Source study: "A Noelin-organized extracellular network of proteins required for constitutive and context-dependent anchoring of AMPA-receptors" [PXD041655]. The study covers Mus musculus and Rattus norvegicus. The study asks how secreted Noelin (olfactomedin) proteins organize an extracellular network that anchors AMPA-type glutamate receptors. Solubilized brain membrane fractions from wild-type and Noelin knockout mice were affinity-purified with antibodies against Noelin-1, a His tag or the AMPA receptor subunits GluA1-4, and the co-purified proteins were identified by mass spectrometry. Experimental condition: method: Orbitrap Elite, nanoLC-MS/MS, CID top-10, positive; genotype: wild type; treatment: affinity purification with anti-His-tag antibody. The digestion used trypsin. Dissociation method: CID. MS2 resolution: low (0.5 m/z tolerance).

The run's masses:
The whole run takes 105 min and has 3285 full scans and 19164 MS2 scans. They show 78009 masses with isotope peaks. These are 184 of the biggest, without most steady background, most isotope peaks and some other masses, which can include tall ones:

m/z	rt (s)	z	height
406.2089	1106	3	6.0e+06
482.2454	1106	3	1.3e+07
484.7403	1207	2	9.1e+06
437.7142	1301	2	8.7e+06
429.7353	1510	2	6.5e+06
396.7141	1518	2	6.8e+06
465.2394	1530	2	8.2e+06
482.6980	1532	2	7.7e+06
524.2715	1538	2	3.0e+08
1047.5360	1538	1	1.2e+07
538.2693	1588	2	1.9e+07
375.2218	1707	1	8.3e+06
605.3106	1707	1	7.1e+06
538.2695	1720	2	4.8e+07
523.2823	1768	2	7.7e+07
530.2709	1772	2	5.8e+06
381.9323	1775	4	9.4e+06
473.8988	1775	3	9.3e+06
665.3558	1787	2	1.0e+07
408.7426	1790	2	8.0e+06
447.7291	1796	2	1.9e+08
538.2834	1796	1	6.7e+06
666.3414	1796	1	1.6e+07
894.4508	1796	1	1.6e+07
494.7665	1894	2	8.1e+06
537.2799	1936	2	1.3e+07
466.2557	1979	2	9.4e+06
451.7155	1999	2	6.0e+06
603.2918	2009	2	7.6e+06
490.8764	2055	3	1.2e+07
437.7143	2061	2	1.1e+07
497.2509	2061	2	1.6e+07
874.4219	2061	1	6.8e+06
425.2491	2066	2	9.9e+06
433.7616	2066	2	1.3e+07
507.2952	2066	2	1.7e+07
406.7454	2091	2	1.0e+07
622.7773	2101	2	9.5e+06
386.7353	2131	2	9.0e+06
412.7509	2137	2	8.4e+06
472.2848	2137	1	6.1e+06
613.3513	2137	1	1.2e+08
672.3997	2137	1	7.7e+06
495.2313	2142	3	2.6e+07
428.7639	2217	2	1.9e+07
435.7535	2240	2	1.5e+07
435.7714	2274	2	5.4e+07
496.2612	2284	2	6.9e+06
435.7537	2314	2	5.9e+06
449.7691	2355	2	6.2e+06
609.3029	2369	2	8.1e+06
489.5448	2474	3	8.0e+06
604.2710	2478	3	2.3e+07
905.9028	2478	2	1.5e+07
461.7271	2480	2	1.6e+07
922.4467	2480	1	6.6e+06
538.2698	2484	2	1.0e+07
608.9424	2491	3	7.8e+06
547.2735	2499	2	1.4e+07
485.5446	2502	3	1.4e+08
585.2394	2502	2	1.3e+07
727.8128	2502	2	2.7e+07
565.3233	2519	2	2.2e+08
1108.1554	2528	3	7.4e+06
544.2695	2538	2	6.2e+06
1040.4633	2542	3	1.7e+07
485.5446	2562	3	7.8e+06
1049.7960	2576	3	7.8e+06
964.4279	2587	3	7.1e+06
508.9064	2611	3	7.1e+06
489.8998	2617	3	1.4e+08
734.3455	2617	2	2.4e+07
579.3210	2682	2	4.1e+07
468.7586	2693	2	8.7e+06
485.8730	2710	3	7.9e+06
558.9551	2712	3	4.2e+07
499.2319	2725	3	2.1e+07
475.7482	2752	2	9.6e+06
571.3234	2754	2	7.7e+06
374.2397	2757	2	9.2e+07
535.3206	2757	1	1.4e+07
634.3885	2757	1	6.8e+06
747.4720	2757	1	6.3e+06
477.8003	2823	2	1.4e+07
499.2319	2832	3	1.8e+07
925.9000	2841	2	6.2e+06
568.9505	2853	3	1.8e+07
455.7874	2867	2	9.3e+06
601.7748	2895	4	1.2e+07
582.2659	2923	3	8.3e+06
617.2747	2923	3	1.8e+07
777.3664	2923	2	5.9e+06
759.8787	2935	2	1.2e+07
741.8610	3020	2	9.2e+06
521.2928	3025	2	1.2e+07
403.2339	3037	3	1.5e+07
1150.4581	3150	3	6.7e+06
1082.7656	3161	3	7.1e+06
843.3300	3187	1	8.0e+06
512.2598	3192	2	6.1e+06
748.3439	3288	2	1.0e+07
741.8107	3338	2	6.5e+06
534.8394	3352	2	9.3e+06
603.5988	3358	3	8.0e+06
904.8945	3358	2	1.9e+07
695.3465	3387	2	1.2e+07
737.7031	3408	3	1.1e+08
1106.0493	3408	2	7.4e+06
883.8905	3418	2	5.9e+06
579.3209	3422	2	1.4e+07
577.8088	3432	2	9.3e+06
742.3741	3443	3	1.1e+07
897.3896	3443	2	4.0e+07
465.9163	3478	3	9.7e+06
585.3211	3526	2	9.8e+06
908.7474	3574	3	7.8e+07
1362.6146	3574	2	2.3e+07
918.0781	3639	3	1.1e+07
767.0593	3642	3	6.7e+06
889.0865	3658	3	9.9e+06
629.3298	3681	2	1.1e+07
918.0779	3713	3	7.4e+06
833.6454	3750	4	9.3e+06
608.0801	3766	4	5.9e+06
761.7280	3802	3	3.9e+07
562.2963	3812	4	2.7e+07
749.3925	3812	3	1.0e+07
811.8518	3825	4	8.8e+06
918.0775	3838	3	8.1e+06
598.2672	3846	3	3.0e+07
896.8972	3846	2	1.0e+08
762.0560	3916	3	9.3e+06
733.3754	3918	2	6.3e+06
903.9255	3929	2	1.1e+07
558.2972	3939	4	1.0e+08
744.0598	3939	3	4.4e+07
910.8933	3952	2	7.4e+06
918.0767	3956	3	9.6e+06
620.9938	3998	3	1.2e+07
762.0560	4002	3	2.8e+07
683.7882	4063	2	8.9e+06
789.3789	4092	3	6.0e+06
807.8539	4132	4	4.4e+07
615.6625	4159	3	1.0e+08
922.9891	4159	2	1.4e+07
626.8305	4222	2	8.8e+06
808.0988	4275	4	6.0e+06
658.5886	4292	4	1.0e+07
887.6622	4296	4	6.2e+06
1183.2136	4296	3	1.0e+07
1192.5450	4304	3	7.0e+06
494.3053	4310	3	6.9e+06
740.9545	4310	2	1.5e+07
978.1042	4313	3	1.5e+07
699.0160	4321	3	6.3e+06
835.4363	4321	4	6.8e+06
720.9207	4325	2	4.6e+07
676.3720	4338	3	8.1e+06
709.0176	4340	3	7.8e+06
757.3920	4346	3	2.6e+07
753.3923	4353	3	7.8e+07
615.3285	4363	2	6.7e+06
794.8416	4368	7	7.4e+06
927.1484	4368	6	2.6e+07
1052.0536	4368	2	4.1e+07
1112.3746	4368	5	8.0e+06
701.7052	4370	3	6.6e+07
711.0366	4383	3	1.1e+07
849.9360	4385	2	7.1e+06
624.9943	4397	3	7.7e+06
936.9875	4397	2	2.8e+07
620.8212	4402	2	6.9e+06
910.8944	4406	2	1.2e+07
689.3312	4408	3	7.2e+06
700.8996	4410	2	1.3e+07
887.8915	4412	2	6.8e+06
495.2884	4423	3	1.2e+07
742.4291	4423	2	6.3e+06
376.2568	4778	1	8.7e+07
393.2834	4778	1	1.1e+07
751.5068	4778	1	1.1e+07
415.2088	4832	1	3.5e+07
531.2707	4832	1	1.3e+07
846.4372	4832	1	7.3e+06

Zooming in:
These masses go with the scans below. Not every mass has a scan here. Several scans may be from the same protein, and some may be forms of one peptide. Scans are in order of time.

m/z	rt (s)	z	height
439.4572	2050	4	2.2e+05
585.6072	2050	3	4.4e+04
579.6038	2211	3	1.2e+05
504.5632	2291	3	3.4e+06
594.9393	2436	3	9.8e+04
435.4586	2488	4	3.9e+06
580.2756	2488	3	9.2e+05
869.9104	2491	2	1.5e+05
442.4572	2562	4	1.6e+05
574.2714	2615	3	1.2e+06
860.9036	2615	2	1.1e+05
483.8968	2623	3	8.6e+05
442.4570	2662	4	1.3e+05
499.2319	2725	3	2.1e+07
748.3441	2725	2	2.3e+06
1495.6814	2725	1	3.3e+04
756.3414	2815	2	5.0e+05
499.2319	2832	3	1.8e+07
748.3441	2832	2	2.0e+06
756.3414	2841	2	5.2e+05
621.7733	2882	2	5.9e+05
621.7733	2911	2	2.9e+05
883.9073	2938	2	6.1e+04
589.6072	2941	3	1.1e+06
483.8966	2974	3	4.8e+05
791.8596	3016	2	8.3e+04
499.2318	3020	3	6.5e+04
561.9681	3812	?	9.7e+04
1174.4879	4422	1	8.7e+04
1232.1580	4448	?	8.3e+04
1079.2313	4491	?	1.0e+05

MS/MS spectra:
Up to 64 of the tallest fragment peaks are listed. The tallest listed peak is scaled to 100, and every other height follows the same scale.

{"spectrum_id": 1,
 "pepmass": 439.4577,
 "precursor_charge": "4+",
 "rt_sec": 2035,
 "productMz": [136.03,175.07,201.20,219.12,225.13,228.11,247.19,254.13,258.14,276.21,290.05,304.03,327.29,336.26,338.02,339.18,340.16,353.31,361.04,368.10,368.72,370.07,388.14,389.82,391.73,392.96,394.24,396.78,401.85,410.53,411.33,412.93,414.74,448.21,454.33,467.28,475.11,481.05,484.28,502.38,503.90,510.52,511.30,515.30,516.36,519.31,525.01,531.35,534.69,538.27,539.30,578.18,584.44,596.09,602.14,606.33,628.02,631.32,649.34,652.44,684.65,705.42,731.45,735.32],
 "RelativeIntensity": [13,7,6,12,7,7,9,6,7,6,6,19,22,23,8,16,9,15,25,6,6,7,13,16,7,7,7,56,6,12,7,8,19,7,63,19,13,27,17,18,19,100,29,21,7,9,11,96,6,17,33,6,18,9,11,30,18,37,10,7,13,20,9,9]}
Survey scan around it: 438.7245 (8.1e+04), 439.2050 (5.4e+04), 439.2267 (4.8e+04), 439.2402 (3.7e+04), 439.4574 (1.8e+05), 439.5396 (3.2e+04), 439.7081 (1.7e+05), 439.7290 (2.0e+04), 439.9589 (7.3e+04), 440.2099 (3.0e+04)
Candidates, best first: {"YSHISM[+15.9949]LDYNPKDR": 0.99}
Fragment assignments: 510.52: y8^2, 531.35: y13^3, 454.33: y7^2, 396.78: y6^2, 515.30: y4, 584.44: y9^2, 628.02: y10^2, 684.65: y11^2, 136.03: imm(Y), 388.14: b3, 735.32: b6, 258.14: y4^2, 370.07: b3-H2O, 175.07: y1, 516.36: y4+i, 290.05: y2

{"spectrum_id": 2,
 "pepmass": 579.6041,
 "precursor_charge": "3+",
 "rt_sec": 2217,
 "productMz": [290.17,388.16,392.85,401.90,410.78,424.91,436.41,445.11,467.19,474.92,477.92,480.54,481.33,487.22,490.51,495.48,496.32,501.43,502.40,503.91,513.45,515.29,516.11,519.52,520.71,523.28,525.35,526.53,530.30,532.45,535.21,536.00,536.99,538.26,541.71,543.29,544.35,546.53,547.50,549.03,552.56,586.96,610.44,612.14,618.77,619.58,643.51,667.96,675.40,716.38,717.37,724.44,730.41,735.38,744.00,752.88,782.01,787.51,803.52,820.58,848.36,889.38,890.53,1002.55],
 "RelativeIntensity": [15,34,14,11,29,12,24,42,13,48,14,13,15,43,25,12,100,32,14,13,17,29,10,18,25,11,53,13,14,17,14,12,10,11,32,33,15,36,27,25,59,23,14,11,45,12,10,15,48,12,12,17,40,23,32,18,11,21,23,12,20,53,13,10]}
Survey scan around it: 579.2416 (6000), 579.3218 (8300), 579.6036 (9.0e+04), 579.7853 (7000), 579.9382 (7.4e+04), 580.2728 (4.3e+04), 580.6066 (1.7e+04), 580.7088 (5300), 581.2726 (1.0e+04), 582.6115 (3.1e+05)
Against scan 1, this peptide measures about 18.01 Da lighter. The peaks in common include scan 1's b3, y2 and y4. Shifted by that mass, divided by the ion's charge: scan 1's y7^2 to 445.11, y10^2 to 618.77, y11^2 to 675.40, y13^3 to 525.35.
Candidates, best first: {"YSHISM[+15.9949]LD[-18.0106]YNPKDR": 0.85}
Fragment assignments: 496.32: y12^3, 525.35: y13^3, 889.38: y7, 675.40: y11^2, 618.77: y10^2, 445.11: y7^2, 388.16: b3, 744.00: y12^2, 515.29: y4, 787.51: y13^2, 848.36: b7, 724.44: b12^2, 290.17: y2, 890.53: y7+i, 424.91: b7^2, 782.01: b13^2, 516.11: y4+i, 1002.55: y8

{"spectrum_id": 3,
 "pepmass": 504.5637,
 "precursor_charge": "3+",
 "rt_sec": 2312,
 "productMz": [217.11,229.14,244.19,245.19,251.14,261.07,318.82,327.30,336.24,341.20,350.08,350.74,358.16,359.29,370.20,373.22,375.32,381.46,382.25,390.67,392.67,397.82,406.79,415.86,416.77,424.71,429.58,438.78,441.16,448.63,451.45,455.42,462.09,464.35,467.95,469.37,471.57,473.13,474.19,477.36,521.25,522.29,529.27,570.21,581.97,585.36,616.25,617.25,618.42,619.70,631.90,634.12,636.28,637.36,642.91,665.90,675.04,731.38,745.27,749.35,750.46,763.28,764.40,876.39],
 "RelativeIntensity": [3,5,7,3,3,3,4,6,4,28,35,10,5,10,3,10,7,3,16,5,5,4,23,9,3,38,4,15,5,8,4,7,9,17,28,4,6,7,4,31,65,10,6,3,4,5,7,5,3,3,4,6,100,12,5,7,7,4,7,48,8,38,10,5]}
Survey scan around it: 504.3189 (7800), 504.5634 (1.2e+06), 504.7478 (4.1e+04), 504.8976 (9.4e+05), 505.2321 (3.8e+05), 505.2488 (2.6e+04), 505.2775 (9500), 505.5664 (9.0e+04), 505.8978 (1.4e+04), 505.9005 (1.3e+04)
Candidates, best first: {"YS[+27.9949]HISM[+15.9949]LDYNPK": 0.65, "[+27.9949]-YSHISM[+15.9949]LDYNPK": 0.20, "YSHIS[+27.9949]M[+15.9949]LDYNPK": 0.05}
Localization is not certain.
Fragment assignments, assuming the first: 636.28: y5, 521.25: y4, 749.35: y6, 763.28: b6, 341.20: y3-NH3, 382.25: b6^2, 438.78: b7^2, 637.36: y5+i, 764.40: b6+i, 373.22: b6-H2O^2, 522.29: y4+i, 750.46: y6+i, 616.25: b5, 244.19: y2, 375.32: y6^2, 745.27: b6-H2O, 529.27: b4, 876.39: b7, 358.16: y3, 251.14: a2

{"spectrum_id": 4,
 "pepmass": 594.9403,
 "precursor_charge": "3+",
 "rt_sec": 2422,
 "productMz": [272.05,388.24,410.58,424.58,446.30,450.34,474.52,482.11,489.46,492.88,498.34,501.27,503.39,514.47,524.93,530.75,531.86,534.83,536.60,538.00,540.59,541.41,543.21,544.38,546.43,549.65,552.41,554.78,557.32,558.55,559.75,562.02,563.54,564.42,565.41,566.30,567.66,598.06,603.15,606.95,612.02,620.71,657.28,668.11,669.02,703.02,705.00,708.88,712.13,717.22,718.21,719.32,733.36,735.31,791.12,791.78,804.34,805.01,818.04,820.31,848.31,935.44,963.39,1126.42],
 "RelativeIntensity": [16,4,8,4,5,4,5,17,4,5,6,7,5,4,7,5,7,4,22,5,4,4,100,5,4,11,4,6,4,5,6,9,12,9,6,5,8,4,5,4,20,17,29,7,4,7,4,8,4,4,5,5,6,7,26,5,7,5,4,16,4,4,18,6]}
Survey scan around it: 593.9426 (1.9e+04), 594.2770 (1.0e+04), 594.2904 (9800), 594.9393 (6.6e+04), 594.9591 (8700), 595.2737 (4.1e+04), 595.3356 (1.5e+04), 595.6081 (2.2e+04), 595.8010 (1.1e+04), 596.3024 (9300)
Against scan 1, this peptide measures about 28.00 Da heavier. Shared peaks include scan 1's b3 and b6. Moved by the same mass: scan 1's y4 to 543.21.
Candidates, best first: {"YSHISM[+15.9949]LDYNPK[+27.9949]DR": 0.90}
Fragment assignments: 543.21: y4, 657.28: y5, 612.02: b10-H2O^2, 963.39: b8, 482.11: b8^2, 620.71: b10^2, 272.05: y2-H2O or y4^2, 820.31: y6, 563.54: b9^2, 501.27: b4, 735.31: b6, 1126.42: b9, 446.30: y3, 805.01: b13^2, 544.38: y4+i, 848.31: b7, 935.44: y7, 388.24: b3

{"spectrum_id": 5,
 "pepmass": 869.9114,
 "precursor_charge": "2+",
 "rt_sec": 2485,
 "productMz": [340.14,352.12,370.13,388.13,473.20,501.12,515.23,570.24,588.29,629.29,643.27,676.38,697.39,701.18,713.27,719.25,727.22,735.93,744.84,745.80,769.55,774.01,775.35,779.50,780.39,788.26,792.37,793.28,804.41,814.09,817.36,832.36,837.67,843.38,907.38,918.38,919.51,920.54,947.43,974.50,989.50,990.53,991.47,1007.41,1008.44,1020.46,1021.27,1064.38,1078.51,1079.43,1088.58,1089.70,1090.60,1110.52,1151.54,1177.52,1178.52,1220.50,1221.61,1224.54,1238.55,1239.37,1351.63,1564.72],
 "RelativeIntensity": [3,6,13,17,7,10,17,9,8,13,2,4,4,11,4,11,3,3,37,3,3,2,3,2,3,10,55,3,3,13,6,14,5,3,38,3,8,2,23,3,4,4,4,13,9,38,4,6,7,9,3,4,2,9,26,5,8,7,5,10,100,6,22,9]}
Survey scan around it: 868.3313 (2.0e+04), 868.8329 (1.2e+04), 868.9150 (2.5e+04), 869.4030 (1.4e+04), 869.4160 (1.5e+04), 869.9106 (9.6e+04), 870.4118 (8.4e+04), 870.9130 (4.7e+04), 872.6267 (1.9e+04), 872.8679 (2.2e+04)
Compared with scan 1, this peptide measures about 15.99 Da lighter. Recurring here: scan 1's b3 and y4. Shifted by that mass, divided by the ion's charge: scan 1's b6 to 719.25, y11^2 to 676.38.
Candidates, best first: {"YSHISMLDYNPKDR": 0.99}
Fragment assignments: 1238.55: y10, 792.37: y6, 907.38: y7, 1020.46: y8, 744.84: y12^2, 1151.54: y9, 947.43: b8, 1351.63: y11, 388.13: b3, 515.23: y4, 832.36: b7, 629.29: y5, 370.13: b3-H2O, 701.18: b6-H2O, 719.25: b6, 501.12: b4, 788.26: y13^2, 1224.54: b10, 1564.72: b13, 1110.52: b9, 570.24: b5-H2O, 588.29: b5, 473.20: a4, 1220.50: y10-H2O, 1239.37: y10+i, 676.38: y11^2, 1021.27: y8+i, 793.28: y6+i, 775.35: y6-NH3, 804.41: a7

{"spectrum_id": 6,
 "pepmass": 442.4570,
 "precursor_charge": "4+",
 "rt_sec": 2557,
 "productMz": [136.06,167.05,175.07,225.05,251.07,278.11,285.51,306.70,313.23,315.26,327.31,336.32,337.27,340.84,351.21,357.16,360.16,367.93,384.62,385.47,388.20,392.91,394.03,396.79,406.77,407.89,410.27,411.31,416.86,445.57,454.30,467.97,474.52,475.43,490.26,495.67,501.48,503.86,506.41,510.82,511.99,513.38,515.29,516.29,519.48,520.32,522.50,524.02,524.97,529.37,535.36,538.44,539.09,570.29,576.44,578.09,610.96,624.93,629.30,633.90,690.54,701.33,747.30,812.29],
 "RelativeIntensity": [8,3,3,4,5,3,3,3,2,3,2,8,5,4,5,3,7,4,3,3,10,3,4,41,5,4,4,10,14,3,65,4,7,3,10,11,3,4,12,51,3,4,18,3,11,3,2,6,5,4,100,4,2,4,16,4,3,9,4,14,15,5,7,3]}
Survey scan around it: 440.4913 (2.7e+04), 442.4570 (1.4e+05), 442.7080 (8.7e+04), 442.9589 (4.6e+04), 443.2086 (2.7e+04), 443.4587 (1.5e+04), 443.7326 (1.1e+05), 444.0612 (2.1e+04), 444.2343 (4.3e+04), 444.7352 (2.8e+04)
Against scan 5, this peptide measures about 27.99 Da heavier. The peaks in common include that scan's b3, y4 and y5. Shifted by that mass, divided by the ion's charge: that scan's b6 to 747.30, y11^2 to 690.54.
Candidates, best first: {"YSHIS[+27.9949]MLDYNPKDR": 0.85}
Fragment assignments: 535.36: y13^3, 454.30: y7^2, 510.82: y8^2, 396.79: y6^2, 515.29: y4, 576.44: y9^2, 690.54: y11^2, 633.90: y10^2, 506.41: y12^3, 388.20: b3, 624.93: y10-H2O^2, 747.30: b6, 360.16: a3, 251.07: b2, 629.30: y5, 516.29: y4+i, 175.07: y1

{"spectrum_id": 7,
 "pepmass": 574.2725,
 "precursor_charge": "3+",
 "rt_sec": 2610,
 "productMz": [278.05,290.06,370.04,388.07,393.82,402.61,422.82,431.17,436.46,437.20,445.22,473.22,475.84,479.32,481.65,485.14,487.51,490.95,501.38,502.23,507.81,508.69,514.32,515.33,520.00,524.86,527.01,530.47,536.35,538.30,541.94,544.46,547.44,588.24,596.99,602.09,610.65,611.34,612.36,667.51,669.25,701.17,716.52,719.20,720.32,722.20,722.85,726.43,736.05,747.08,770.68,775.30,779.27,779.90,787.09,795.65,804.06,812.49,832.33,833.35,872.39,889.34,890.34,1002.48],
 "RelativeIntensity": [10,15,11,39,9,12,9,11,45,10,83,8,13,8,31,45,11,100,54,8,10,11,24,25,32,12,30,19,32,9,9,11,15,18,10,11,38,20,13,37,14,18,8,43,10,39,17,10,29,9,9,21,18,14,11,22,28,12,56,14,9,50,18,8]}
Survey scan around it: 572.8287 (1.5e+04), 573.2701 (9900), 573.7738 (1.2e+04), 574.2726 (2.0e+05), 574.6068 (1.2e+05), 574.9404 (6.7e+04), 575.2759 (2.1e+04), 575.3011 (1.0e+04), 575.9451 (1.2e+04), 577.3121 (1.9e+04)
Relative to scan 2, the neutral mass is about 15.99 Da lighter. The peaks in common include scan 2's b3, y2, y4, y7, y7^2 and y8. Moved by the same mass, divided by the ion's charge: that scan's b7 to 832.33, b12^2 to 716.52, y10^2 to 610.65, y11^2 to 667.51, y12^2 to 736.05.
Candidates, best first: {"YSHISMLD[-18.0106]YNPKDR": 0.85}
Fragment assignments: 490.95: y12^3, 445.22: y7^2, 832.33: b7, 889.34: y7, 719.20: b6, 388.07: b3, 610.65: y10^2, 667.51: y11^2, 520.00: y13^3, 736.05: y12^2, 515.33: y4, 775.30: y6-NH3, 588.24: b5, 779.27: y13^2, 890.34: y7+i, 290.06: y2, 833.35: b7+i, 370.04: b3-H2O, 720.32: b6+i, 1002.48: y8, 716.52: b12^2, 473.22: a4

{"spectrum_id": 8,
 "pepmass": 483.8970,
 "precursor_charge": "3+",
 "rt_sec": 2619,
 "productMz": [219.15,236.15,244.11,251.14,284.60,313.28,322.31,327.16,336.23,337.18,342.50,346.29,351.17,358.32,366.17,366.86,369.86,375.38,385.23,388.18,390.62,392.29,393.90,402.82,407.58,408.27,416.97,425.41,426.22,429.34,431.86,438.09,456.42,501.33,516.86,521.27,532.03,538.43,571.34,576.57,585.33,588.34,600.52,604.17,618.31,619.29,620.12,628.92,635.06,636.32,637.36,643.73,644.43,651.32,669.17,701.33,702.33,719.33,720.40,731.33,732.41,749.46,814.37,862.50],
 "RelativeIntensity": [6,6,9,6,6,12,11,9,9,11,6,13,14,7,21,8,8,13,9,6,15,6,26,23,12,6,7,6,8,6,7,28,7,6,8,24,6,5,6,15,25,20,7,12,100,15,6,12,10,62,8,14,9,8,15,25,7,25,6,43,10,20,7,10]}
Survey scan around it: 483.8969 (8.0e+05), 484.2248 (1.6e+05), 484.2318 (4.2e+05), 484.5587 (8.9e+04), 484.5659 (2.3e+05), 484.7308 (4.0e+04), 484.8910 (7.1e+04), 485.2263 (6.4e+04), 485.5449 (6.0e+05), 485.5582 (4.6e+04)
Candidates, best first: {"YSHISMLD[-18.0106]YNPK": 0.45, "YSHIS[-18.0106]MLDYNPK": 0.05}
Localization is not certain.
Fragment assignments, assuming the first: 618.31: y5, 731.33: y6, 701.33: b6-H2O, 719.33: b6, 521.27: y4, 366.17: y6^2, 588.34: b5, 619.29: y5+i, 351.17: b6-H2O^2, 732.41: y6+i, 862.50: y7, 244.11: y2, 358.32: y3, 814.37: b7-H2O, 702.33: b6-H2O+i, 600.52: y10^2, 431.86: y7^2, 388.18: b3, 501.33: b4, 251.14: b2, 720.40: b6+i

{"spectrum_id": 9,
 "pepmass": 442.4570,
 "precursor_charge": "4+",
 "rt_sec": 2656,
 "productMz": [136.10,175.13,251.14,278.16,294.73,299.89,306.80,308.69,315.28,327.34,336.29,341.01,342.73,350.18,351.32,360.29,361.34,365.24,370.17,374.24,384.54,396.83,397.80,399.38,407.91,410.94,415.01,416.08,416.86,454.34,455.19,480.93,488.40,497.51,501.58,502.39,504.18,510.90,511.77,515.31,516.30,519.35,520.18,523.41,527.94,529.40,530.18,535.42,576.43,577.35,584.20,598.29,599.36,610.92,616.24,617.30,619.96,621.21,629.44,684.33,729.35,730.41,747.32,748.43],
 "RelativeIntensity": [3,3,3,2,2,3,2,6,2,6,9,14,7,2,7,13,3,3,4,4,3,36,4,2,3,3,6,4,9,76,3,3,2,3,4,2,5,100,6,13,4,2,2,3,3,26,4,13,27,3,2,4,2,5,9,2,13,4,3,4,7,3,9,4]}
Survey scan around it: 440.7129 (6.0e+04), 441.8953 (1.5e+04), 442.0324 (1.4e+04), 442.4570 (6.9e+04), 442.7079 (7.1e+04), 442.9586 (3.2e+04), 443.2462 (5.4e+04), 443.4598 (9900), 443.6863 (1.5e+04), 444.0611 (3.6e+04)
The same precursor as scan 6, but 2 min later. A modification may sit on another residue here, which would move the fragments between the two sites. The peaks in common include scan 6's b6, y1, y4, y5, y6^2, y7^2, y8^2 and y9^2.
Candidates, best first: {"[+27.9949]-YSHISMLDYNPKDR": 0.60, "YS[+27.9949]HISMLDYNPKDR": 0.25}
Localization is not certain.
Fragment assignments, assuming the first: 510.90: y8^2, 454.34: y7^2, 396.83: y6^2, 576.43: y9^2, 529.40: b4, 341.01: y8^3, 619.96: y10^2, 515.31: y4, 616.24: b5, 747.32: b6, 516.30: y4+i, 748.43: b6+i, 136.10: imm(Y), 251.14: a2, 175.13: y1, 629.44: y5, 617.30: b5+i

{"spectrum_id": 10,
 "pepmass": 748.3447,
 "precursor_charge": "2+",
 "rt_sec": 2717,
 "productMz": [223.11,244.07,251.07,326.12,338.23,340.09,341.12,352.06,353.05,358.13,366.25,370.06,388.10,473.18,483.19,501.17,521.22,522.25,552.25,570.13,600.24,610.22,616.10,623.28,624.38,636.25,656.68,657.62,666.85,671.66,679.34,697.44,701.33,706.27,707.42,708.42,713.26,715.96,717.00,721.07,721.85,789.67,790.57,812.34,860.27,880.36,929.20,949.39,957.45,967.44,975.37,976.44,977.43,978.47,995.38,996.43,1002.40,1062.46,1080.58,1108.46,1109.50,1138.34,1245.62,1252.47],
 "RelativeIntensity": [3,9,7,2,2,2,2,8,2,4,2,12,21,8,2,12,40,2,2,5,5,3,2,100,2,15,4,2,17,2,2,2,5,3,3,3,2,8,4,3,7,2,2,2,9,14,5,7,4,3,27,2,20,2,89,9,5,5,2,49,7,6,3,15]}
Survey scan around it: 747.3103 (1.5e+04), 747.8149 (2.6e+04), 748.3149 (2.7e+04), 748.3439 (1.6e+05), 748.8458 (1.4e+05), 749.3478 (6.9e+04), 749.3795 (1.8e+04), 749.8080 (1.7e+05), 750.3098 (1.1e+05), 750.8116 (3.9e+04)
Against scan 6, this peptide measures about 271.12 Da lighter. Shared peaks include that scan's b2 and b3. Moved by the same mass: scan 6's y4 to 244.07 (y2 here), y5 to 358.13 (y3 here).
Candidates, best first: {"YSHIS[+27.9949]MLDYNPK": 0.90}
Fragment assignments: 623.28: y10^2, 995.38: y8, 1108.46: y9, 521.22: y4, 975.37: b8, 388.10: b3, 977.43: y8-H2O, 666.85: y11^2, 636.25: y5, 1252.47: b10, 880.36: y7, 370.06: b3-H2O, 501.17: b4, 996.43: y8+i, 860.27: b7, 244.07: y2, 473.18: a4, 251.07: b2, 1109.50: y9+i, 1138.34: b9, 358.13: y3, 957.45: b8-H2O, 1245.62: y10, 223.11: a2, 340.09: y3-H2O, 522.25: y4+i, 976.44: b8+i, 616.10: b5, 483.19: b4-H2O

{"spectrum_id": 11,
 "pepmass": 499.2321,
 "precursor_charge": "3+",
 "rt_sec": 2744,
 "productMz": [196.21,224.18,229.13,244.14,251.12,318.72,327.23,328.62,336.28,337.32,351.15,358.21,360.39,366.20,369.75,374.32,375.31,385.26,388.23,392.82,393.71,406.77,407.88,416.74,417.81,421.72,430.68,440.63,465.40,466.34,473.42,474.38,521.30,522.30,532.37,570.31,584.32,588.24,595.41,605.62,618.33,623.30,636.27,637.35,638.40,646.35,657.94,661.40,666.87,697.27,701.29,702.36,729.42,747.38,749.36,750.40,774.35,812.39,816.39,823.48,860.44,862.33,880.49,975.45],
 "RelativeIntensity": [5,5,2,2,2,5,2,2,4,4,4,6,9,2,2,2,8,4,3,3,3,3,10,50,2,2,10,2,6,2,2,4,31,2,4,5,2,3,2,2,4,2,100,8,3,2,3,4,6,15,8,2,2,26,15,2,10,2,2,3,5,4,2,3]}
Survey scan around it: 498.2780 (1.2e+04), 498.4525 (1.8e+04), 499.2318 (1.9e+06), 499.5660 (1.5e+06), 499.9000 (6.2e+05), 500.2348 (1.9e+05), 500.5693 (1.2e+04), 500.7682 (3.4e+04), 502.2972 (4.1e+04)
Same neutral mass as scan 10, at another charge and at about the same time. Shared peaks include scan 10's b7, b8, y2, y3, y4, y5, y7 and y10^2.
Candidates, best first: {"YSHIS[+27.9949]MLDYNPK": 0.85}
Fragment assignments: 636.27: y5, 521.30: y4, 747.38: b6, 749.36: y6, 430.68: b7^2, 637.35: y5+i, 375.31: y6^2, 358.21: y3, 860.44: b7, 388.23: b3, 975.45: b8, 244.14: y2, 374.32: b6^2, 623.30: y10^2, 522.30: y4+i, 251.12: b2, 880.49: y7, 750.40: y6+i

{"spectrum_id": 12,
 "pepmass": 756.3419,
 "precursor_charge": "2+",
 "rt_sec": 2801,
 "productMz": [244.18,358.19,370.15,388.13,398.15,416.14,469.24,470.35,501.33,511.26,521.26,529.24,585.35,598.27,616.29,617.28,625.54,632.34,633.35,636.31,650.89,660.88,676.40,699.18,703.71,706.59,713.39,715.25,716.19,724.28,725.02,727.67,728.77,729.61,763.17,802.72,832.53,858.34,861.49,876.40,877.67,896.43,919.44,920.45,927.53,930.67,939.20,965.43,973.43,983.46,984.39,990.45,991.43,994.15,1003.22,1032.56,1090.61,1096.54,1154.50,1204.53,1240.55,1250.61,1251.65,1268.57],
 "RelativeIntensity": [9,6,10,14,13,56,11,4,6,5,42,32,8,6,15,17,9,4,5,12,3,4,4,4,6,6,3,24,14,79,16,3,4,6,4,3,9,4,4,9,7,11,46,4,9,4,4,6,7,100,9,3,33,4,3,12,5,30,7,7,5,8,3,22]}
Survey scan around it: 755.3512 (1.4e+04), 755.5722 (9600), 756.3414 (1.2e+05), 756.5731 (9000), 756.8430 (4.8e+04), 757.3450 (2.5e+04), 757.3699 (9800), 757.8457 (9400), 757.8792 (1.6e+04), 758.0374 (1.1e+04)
Compared with scan 10, the neutral mass is about 15.99 Da heavier. The peaks in common include that scan's b5, y2, y3, y4 and y5. Shifted by that mass: that scan's b7 to 876.40, b8 to 991.43, b9 to 1154.50, b10 to 1268.57, y7 to 896.43.
Candidates, best first: {"[+27.9949]-YSHISM[+15.9949]LDYNPK": 0.75, "YS[+27.9949]HISM[+15.9949]LDYNPK": 0.10}
Localization is not certain.
Fragment assignments, assuming the first: 983.46: y8, 416.14: b3, 521.26: y4, 991.43: b8, 529.24: b4, 1096.54: y9, 1268.57: b10, 617.28: y10^2, 616.29: b5, 388.13: a3, 398.15: b3-H2O, 636.31: y5, 896.43: y7, 244.18: y2, 984.39: y8+i, 876.40: b7, 1250.61: b10-H2O, 973.43: b8-H2O, 1154.50: b9, 501.33: a4, 965.43: y8-H2O, 598.27: b5-H2O, 358.19: y3, 511.26: b4-H2O, 1240.55: a10, 660.88: y11^2, 858.34: b7-H2O

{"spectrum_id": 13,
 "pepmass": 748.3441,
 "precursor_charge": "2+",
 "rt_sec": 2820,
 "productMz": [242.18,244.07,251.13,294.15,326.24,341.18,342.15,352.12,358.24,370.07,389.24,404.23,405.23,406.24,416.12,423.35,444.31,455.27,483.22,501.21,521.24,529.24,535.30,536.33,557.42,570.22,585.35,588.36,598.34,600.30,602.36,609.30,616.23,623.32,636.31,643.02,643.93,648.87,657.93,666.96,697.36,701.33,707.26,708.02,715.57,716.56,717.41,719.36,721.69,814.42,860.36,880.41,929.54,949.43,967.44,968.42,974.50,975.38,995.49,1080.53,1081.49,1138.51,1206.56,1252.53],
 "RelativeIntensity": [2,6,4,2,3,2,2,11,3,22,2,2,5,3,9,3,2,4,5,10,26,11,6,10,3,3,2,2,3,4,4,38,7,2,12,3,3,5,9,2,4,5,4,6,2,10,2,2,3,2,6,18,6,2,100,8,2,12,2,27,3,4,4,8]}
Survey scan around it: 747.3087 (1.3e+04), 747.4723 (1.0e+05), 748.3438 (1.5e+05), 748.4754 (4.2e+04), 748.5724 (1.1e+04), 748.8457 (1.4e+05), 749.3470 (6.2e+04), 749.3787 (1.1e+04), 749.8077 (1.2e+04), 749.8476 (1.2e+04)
The same neutral mass as scan 11, in a different charge state. A modification may sit on another residue here, which would move the fragments between the two sites. The peaks in common include that scan's b7, b8, y2, y3, y4, y5 and y7.
Candidates, best first: {"YS[+27.9949]HISMLDYNPK": 0.70, "[+27.9949]-YSHISMLDYNPK": 0.20}
Localization is not certain.
Fragment assignments, assuming the first: 967.44: y8, 609.30: y10^2, 1080.53: y9, 521.24: y4, 880.41: y7, 975.38: b8, 636.31: y5, 529.24: b4, 501.21: a4, 657.93: y11-H2O^2, 416.12: b3, 1252.53: b10, 968.42: y8+i, 616.23: b5, 244.07: y2, 860.36: b7, 1138.51: b9, 251.13: a2, 598.34: b5-H2O, 358.24: y3, 1081.49: y9+i, 341.18: y3-NH3, 949.43: y8-H2O

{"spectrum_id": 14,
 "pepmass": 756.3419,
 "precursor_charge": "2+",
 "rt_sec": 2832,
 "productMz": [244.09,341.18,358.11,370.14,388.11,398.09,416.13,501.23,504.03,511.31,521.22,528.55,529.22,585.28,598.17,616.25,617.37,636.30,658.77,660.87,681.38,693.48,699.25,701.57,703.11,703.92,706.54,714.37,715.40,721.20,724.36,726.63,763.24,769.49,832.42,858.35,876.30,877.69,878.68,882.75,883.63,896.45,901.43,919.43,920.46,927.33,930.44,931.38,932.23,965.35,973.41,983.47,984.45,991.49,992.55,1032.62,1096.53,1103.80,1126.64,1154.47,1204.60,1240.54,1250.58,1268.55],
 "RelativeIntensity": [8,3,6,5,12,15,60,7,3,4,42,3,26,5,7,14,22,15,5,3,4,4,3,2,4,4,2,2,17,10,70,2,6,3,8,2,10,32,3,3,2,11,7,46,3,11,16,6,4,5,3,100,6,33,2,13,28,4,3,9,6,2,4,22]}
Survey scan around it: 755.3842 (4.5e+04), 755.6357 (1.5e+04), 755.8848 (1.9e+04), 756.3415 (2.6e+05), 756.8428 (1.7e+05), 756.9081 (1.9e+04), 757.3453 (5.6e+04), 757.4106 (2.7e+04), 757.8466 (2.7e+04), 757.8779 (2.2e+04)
Against scan 10, this peptide measures about 15.99 Da heavier. The peaks in common include that scan's b5, y2, y3, y4 and y5. Shifted by that mass: scan 10's b7 to 876.30, b8 to 991.49, b9 to 1154.47, b10 to 1268.55, y7 to 896.45.
Candidates, best first: {"[+27.9949]-YSHISM[+15.9949]LDYNPK": 0.80, "YS[+27.9949]HISM[+15.9949]LDYNPK": 0.05}
Localization is not certain.
Fragment assignments, assuming the first: 983.47: y8, 416.13: b3, 521.22: y4, 991.49: b8, 1096.53: y9, 529.22: b4, 1268.55: b10, 617.37: y10^2, 398.09: b3-H2O, 636.30: y5, 616.25: b5, 388.11: a3, 896.45: y7, 876.30: b7, 1154.47: b9, 244.09: y2, 501.23: a4, 598.17: b5-H2O, 358.11: y3, 984.45: y8+i, 763.24: b6, 965.35: y8-H2O, 511.31: b4-H2O, 1250.58: b10-H2O, 973.41: b8-H2O, 341.18: y3-NH3, 660.87: y11^2, 1240.54: a10, 992.55: b8+i, 858.35: b7-H2O

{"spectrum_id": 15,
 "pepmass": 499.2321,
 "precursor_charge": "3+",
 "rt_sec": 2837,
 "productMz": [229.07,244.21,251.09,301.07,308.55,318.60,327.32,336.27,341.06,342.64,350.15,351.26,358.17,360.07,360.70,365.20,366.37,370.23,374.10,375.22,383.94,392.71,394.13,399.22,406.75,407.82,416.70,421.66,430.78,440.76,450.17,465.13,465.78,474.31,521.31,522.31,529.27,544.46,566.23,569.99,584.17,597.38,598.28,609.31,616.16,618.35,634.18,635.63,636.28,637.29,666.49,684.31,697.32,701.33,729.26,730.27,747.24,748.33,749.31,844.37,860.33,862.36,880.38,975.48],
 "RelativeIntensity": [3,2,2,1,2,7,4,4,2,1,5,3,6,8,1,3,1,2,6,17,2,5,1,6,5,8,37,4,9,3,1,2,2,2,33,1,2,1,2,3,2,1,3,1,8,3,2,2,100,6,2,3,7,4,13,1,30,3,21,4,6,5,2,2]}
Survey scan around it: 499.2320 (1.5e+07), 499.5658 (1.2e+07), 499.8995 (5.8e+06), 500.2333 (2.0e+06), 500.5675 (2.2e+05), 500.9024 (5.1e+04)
Same precursor as scan 11, but 2 min later. A modification may sit on another residue here, which would move the fragments between the two sites. Shared peaks include that scan's b8, y2, y3, y4, y5, y6, y6^2 and y7.
Candidates, best first: {"YS[+27.9949]HISMLDYNPK": 0.55, "[+27.9949]-YSHISMLDYNPK": 0.20, "YSHIS[+27.9949]MLDYNPK": 0.15}
Localization is not certain.
Fragment assignments, assuming the first: 636.28: y5, 521.31: y4, 747.24: b6, 749.31: y6, 375.22: y6^2, 729.26: b6-H2O, 430.78: b7^2, 616.16: b5, 318.60: y5^2, 637.29: y5+i, 860.33: b7, 374.10: b6^2, 358.17: y3, 862.36: y7-H2O, 440.76: y7^2, 748.33: b6+i, 598.28: b5-H2O, 975.48: b8, 244.21: y2, 529.27: b4, 880.38: y7, 522.31: y4+i, 730.27: b6-H2O+i

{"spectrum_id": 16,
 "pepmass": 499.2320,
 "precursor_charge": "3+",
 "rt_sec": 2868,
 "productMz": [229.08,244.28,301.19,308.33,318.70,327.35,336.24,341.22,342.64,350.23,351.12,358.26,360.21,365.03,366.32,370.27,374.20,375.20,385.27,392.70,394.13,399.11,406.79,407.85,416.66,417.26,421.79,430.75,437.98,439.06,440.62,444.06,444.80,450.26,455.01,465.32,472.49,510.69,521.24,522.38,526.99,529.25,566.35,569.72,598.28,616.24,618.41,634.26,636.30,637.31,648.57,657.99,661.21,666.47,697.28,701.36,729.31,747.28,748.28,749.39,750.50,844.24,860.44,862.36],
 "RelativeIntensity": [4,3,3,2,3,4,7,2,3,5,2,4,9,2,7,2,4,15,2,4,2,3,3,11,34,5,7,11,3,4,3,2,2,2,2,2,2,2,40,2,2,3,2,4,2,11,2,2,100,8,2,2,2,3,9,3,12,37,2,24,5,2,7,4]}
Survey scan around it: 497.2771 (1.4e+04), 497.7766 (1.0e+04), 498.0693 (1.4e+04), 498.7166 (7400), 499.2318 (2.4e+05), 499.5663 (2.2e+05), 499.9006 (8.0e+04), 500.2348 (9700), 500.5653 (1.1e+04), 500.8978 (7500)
Candidates, best first: {"YS[+27.9949]HISMLDYNPK": 0.45, "[+27.9949]-YSHISMLDYNPK": 0.30, "YSHIS[+27.9949]MLDYNPK": 0.10}
Localization is not certain.
Fragment assignments, assuming the first: 636.30: y5, 521.24: y4, 747.28: b6, 749.39: y6, 375.20: y6^2, 729.31: b6-H2O, 616.24: b5, 430.75: b7^2, 637.31: y5+i, 860.44: b7, 750.50: y6+i, 358.26: y3, 374.20: b6^2, 569.72: b9^2, 529.25: b4, 598.28: b5-H2O, 341.22: y3-NH3, 522.38: y4+i, 748.28: b6+i

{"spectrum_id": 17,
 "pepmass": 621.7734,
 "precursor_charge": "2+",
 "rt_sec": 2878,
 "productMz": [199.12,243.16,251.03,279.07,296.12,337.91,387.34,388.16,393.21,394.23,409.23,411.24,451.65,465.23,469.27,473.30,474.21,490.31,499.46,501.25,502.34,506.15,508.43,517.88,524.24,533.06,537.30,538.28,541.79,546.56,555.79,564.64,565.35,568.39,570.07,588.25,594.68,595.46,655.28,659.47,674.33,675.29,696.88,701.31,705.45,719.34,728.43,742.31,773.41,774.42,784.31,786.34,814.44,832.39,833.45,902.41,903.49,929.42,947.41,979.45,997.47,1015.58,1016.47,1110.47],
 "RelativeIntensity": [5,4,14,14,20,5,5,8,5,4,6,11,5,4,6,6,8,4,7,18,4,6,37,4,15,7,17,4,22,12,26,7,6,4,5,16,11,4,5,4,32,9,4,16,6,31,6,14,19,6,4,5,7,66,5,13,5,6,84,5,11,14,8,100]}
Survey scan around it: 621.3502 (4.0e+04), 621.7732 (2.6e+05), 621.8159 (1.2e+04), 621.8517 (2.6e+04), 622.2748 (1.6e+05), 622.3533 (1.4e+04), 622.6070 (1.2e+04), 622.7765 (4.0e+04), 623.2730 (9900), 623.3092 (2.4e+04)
Against scan 5, this peptide measures about 496.28 Da lighter. The peaks in common include scan 5's b3, b4, b5, b6, b7, b8 and b9. Moved by the same mass: scan 5's y6 to 296.12 (y2 here), y7 to 411.24 (y3 here), y8 to 524.24 (y4 here), y9 to 655.28 (y5 here), y10 to 742.31 (y6 here).
Candidates, best first: {"YSHISMLDYN": 0.99}
Fragment assignments: 1110.47: b9, 947.41: b8, 832.39: b7, 719.34: b6, 555.79: b9^2, 296.12: y2, 501.25: b4, 701.31: b6-H2O, 588.25: b5, 524.24: y4, 251.03: b2, 279.07: y2-NH3, 742.31: y6, 411.24: y3, 388.16: b3, 814.44: b7-H2O, 506.15: y4-H2O, 473.30: a4, 929.42: b8-H2O, 655.28: y5, 833.45: b7+i, 393.21: y3-H2O, 502.34: b4+i

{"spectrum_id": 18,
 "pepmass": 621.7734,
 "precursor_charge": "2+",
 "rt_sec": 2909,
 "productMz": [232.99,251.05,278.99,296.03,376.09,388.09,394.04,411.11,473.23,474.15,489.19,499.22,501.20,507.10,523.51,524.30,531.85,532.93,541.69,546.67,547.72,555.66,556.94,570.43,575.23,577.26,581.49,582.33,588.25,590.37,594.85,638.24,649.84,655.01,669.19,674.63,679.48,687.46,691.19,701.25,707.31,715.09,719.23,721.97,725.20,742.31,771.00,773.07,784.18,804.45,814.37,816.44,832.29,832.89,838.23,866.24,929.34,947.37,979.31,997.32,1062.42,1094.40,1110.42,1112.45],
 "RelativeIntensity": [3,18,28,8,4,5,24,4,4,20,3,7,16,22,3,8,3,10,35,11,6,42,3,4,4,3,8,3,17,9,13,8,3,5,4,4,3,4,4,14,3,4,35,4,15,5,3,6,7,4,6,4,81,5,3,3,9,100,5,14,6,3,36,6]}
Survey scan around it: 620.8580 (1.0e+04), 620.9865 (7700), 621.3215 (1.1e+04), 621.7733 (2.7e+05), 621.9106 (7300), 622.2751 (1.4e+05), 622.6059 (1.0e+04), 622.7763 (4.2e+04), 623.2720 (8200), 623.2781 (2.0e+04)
Same precursor as scan 17. The peaks in common include that scan's b7, b8, b9, b9^2, y2, y3, y4 and y6.
Candidates, best first: {"YSHISMLDYN": 0.99}
Fragment assignments: 947.37: b8, 832.29: b7, 555.66: b9^2, 1110.42: b9, 719.23: b6, 278.99: y2-NH3, 394.04: y3-NH3, 507.10: y4-NH3, 474.15: b8^2, 251.05: b2, 588.25: b5, 501.20: b4, 725.20: y6-NH3, 701.25: b6-H2O, 929.34: b8-H2O, 296.03: y2, 524.30: y4, 638.24: y5-NH3, 814.37: b7-H2O, 1062.42: y9-NH3, 388.09: b3, 742.31: y6, 411.11: y3, 473.23: a4, 232.99: b2-H2O, 838.23: y7-NH3

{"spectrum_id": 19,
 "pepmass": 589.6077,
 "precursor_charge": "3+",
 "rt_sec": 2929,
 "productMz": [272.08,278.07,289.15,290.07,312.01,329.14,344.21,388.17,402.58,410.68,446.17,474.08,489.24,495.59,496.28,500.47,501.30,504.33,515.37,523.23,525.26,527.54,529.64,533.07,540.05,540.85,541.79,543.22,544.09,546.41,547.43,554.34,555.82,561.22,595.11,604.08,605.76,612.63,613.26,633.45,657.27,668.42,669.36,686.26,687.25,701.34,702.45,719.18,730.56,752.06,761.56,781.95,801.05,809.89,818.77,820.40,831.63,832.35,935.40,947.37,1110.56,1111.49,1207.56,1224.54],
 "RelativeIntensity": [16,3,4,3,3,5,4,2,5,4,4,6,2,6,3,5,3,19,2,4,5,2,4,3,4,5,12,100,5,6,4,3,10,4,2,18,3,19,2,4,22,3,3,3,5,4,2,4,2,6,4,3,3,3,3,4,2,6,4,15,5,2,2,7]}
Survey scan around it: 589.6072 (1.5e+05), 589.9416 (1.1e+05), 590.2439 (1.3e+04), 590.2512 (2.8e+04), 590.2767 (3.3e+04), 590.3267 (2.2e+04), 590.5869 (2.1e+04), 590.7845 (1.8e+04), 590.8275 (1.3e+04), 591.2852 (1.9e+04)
Against scan 4, this peptide measures about 16.00 Da lighter. Recurring here: scan 4's b3, y3, y4, y5, y6 and y7. Moved by the same mass, divided by the ion's charge: scan 4's b6 to 719.18, b7 to 832.35, b8 to 947.37, b9 to 1110.56, b9^2 to 555.82.
Candidates, best first: {"YSHISMLDYNPK[+27.9949]DR": 0.90}
Fragment assignments: 543.22: y4, 657.27: y5, 612.63: b10^2, 604.08: b10-H2O^2 or b10-NH3^2, 272.08: y2-H2O or y4^2, 947.37: b8, 555.82: b9^2, 1224.54: b10, 832.35: b7, 544.09: y4+i, 1110.56: b9, 329.14: y5^2, 820.40: y6, 719.18: b6, 410.68: y6^2, 446.17: y3, 935.40: y7, 388.17: b3, 1111.49: b9+i

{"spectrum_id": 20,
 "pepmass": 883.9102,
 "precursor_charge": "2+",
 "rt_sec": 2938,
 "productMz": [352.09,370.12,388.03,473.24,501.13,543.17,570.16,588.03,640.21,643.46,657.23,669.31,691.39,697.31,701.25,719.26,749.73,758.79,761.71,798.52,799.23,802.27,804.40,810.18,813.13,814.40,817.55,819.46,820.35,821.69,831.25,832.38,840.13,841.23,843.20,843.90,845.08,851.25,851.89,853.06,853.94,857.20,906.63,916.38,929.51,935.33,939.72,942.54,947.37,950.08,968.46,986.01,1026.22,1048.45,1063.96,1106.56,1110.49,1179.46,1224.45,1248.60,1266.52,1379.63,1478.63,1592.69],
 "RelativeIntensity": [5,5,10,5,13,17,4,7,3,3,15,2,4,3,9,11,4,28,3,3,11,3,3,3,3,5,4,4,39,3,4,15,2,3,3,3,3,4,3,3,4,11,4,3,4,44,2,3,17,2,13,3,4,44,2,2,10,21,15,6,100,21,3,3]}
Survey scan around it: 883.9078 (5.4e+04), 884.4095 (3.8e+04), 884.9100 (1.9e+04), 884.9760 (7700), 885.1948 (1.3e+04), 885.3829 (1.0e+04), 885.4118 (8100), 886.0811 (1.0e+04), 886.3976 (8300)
The same neutral mass as scan 19, in a different charge state and at about the same time. Recurring here: scan 19's b7, b8, b9, b10, y4, y5, y6 and y7.
Candidates, best first: {"YSHISMLDYNPK[+27.9949]DR": 0.90}
Fragment assignments: 1266.52: y10, 1048.45: y8, 935.33: y7, 820.35: y6, 758.79: y12^2, 1379.63: y11, 1179.46: y9, 543.17: y4, 947.37: b8, 657.23: y5, 832.38: b7, 1224.45: b10, 501.13: b4, 719.26: b6, 1110.49: b9, 388.03: b3, 701.25: b6-H2O, 1248.60: y10-H2O, 814.40: b7-H2O, 370.12: b3-H2O, 473.24: a4, 691.39: a6, 570.16: b5-H2O, 640.21: y5-NH3, 804.40: a7, 1592.69: b13

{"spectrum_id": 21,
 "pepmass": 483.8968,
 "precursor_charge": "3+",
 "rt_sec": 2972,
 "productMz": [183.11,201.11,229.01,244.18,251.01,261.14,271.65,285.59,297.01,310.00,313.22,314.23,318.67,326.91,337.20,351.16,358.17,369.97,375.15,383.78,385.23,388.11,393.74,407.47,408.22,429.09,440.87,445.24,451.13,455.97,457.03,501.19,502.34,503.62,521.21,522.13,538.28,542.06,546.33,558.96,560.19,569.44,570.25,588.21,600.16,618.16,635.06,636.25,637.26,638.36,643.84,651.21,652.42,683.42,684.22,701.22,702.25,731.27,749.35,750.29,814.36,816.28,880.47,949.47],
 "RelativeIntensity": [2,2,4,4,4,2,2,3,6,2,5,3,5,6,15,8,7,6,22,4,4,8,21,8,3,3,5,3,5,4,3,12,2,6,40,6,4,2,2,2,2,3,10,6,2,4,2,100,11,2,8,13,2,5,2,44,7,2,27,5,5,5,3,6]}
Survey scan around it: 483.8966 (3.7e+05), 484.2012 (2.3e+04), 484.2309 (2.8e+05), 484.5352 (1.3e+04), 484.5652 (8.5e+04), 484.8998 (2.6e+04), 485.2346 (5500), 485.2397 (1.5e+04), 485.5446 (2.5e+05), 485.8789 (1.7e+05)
Relative to scan 11, the neutral mass is about 46.01 Da lighter. Shared peaks include scan 11's b3, y2, y3, y4, y5, y6, y6^2 and y7. Shifted by that mass, divided by the ion's charge: that scan's b6 to 701.22, b6^2 to 351.16, b7 to 814.36.
Candidates, best first: {"YSHIS[-18.0106]MLDYNPK": 0.90}
Fragment assignments: 636.25: y5, 701.22: b6, 521.21: y4, 749.35: y6, 375.15: y6^2, 501.19: b4, 637.26: y5+i, 570.25: b5, 351.16: b6^2, 388.11: b3, 702.25: b6+i, 358.17: y3, 522.13: y4+i, 949.47: y8, 750.29: y6+i, 440.87: y7^2, 814.36: b7, 251.01: b2, 244.18: y2, 880.47: y7, 502.34: b4+i

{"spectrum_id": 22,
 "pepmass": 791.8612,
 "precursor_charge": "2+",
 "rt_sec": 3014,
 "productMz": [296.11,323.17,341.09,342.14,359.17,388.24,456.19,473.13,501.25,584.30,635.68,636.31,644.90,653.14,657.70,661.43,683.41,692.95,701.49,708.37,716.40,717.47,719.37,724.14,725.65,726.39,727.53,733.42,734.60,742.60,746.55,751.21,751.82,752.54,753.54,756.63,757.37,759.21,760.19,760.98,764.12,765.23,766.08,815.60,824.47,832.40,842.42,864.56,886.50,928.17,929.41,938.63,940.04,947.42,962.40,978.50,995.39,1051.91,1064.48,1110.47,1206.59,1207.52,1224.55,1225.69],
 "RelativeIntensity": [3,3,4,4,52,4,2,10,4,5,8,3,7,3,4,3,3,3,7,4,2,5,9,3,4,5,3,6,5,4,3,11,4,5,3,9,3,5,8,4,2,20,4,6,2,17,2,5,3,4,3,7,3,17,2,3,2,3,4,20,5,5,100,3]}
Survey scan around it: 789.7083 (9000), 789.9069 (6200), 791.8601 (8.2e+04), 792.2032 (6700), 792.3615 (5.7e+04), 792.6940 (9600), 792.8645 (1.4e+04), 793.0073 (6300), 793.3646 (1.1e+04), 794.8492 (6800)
Compared with scan 5, the neutral mass is about 156.10 Da lighter. Recurring here: that scan's b3, b4, b6, b7, b8, b9 and b10. Shifted by that mass: scan 5's y4 to 359.17 (y3 here), y5 to 473.13 (y4 here), y6 to 636.31 (y5 here), y7 to 751.21 (y6 here), y9 to 995.39 (y8 here).
Candidates, best first: {"YSHISMLDYNPKD": 0.99}
Fragment assignments: 1224.55: b10, 359.17: y3, 1110.47: b9, 832.40: b7, 947.42: b8, 751.21: y6, 473.13: y4, 719.37: b6, 1207.52: b10-NH3, 1206.59: b10-H2O, 501.25: b4, 1064.48: y9-H2O, 388.24: b3, 978.50: y8-NH3, 1225.69: b10+i, 636.31: y5, 456.19: y4-NH3, 995.39: y8

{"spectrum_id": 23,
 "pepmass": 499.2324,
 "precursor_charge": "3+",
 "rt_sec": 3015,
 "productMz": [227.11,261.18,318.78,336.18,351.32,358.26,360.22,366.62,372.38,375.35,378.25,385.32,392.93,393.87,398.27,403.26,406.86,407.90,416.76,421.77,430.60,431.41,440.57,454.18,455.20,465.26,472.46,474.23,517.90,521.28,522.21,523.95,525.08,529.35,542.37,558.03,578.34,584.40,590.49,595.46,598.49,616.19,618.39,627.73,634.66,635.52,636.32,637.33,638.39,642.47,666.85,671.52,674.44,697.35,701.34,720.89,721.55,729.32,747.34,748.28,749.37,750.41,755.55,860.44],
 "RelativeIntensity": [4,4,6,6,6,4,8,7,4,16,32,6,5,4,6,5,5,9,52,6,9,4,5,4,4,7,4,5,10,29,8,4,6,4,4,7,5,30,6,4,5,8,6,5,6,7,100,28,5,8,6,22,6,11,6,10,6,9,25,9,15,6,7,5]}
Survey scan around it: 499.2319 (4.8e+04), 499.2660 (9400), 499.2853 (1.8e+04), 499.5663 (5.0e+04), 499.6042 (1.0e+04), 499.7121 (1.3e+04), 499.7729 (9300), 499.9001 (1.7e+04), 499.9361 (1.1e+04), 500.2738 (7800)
Same neutral mass as scan 10, in a different charge state, but 5 min later. A modification may sit on another residue here, which would move the fragments between the two sites. Recurring here: that scan's b5, b7, y3, y4 and y5.
Candidates, best first: {"YS[+27.9949]HISMLDYNPK": 0.70, "YSHIS[+27.9949]MLDYNPK": 0.10, "[+27.9949]-YSHISMLDYNPK": 0.05}
Localization is not certain.
Fragment assignments, assuming the first: 636.32: y5, 521.28: y4, 637.33: y5+i, 747.34: b6, 375.35: y6^2, 749.37: y6, 748.28: b6+i, 430.60: b7^2, 729.32: b6-H2O, 616.19: b5, 522.21: y4+i, 750.41: y6+i, 860.44: b7, 358.26: y3, 227.11: y2-NH3

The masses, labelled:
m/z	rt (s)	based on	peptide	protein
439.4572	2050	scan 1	YSHISM[+15.9949]LDYNPKDR	Olfm1
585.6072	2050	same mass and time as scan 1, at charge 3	YSHISM[+15.9949]LDYNPKDR	Olfm1
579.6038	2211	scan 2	YSHISM[+15.9949]LD[-18.0106]YNPKDR	Olfm1
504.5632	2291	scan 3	YS[+27.9949]HISM[+15.9949]LDYNPK (site uncertain)	Olfm1
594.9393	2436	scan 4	YSHISM[+15.9949]LDYNPK[+27.9949]DR	Olfm1
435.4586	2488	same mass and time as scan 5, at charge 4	YSHISMLDYNPKDR	Olfm1
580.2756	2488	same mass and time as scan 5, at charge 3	YSHISMLDYNPKDR	Olfm1
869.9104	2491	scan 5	YSHISMLDYNPKDR	Olfm1
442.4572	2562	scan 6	YSHIS[+27.9949]MLDYNPKDR	Olfm1
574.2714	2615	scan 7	YSHISMLD[-18.0106]YNPKDR	Olfm1
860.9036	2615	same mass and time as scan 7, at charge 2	YSHISMLD[-18.0106]YNPKDR	Olfm1
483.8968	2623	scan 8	YSHISMLD[-18.0106]YNPK (only a guess)	Olfm1, if the peptide is right
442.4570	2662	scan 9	[+27.9949]-YSHISMLDYNPKDR (site uncertain)	Olfm1
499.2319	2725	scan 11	YSHIS[+27.9949]MLDYNPK	Olfm1
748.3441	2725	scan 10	YSHIS[+27.9949]MLDYNPK	Olfm1
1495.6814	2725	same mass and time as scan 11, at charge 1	YSHIS[+27.9949]MLDYNPK	Olfm1
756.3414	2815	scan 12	[+27.9949]-YSHISM[+15.9949]LDYNPK (site uncertain)	Olfm1
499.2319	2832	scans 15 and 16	YS[+27.9949]HISMLDYNPK (site uncertain)	Olfm1
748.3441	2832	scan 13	YS[+27.9949]HISMLDYNPK (site uncertain)	Olfm1
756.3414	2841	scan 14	[+27.9949]-YSHISM[+15.9949]LDYNPK (site uncertain)	Olfm1
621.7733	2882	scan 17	YSHISMLDYN	Olfm1 (or a close relative)
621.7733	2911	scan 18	YSHISMLDYN	Olfm1 (or a close relative)
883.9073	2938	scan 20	YSHISMLDYNPK[+27.9949]DR	Olfm1
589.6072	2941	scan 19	YSHISMLDYNPK[+27.9949]DR	Olfm1
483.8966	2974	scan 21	YSHIS[-18.0106]MLDYNPK	Olfm1
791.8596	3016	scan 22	YSHISMLDYNPKD	Olfm1
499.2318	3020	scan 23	YS[+27.9949]HISMLDYNPK (site uncertain)	Olfm1
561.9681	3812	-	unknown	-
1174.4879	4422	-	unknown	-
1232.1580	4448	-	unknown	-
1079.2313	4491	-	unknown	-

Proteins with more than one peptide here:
- Scans 1, 2, 3, 4, 5, 6, 7, 9, 10, 11, 12, 13, 14, 15, 16, 17, 18, 19, 20, 21, 22 and 23: 4 peptides of Noelin (Olfm1, O88998). These scans cover residues 446-459 of its 485 residues. 1 of the peptides could also come from a close relative. Scan 8 may belong here too.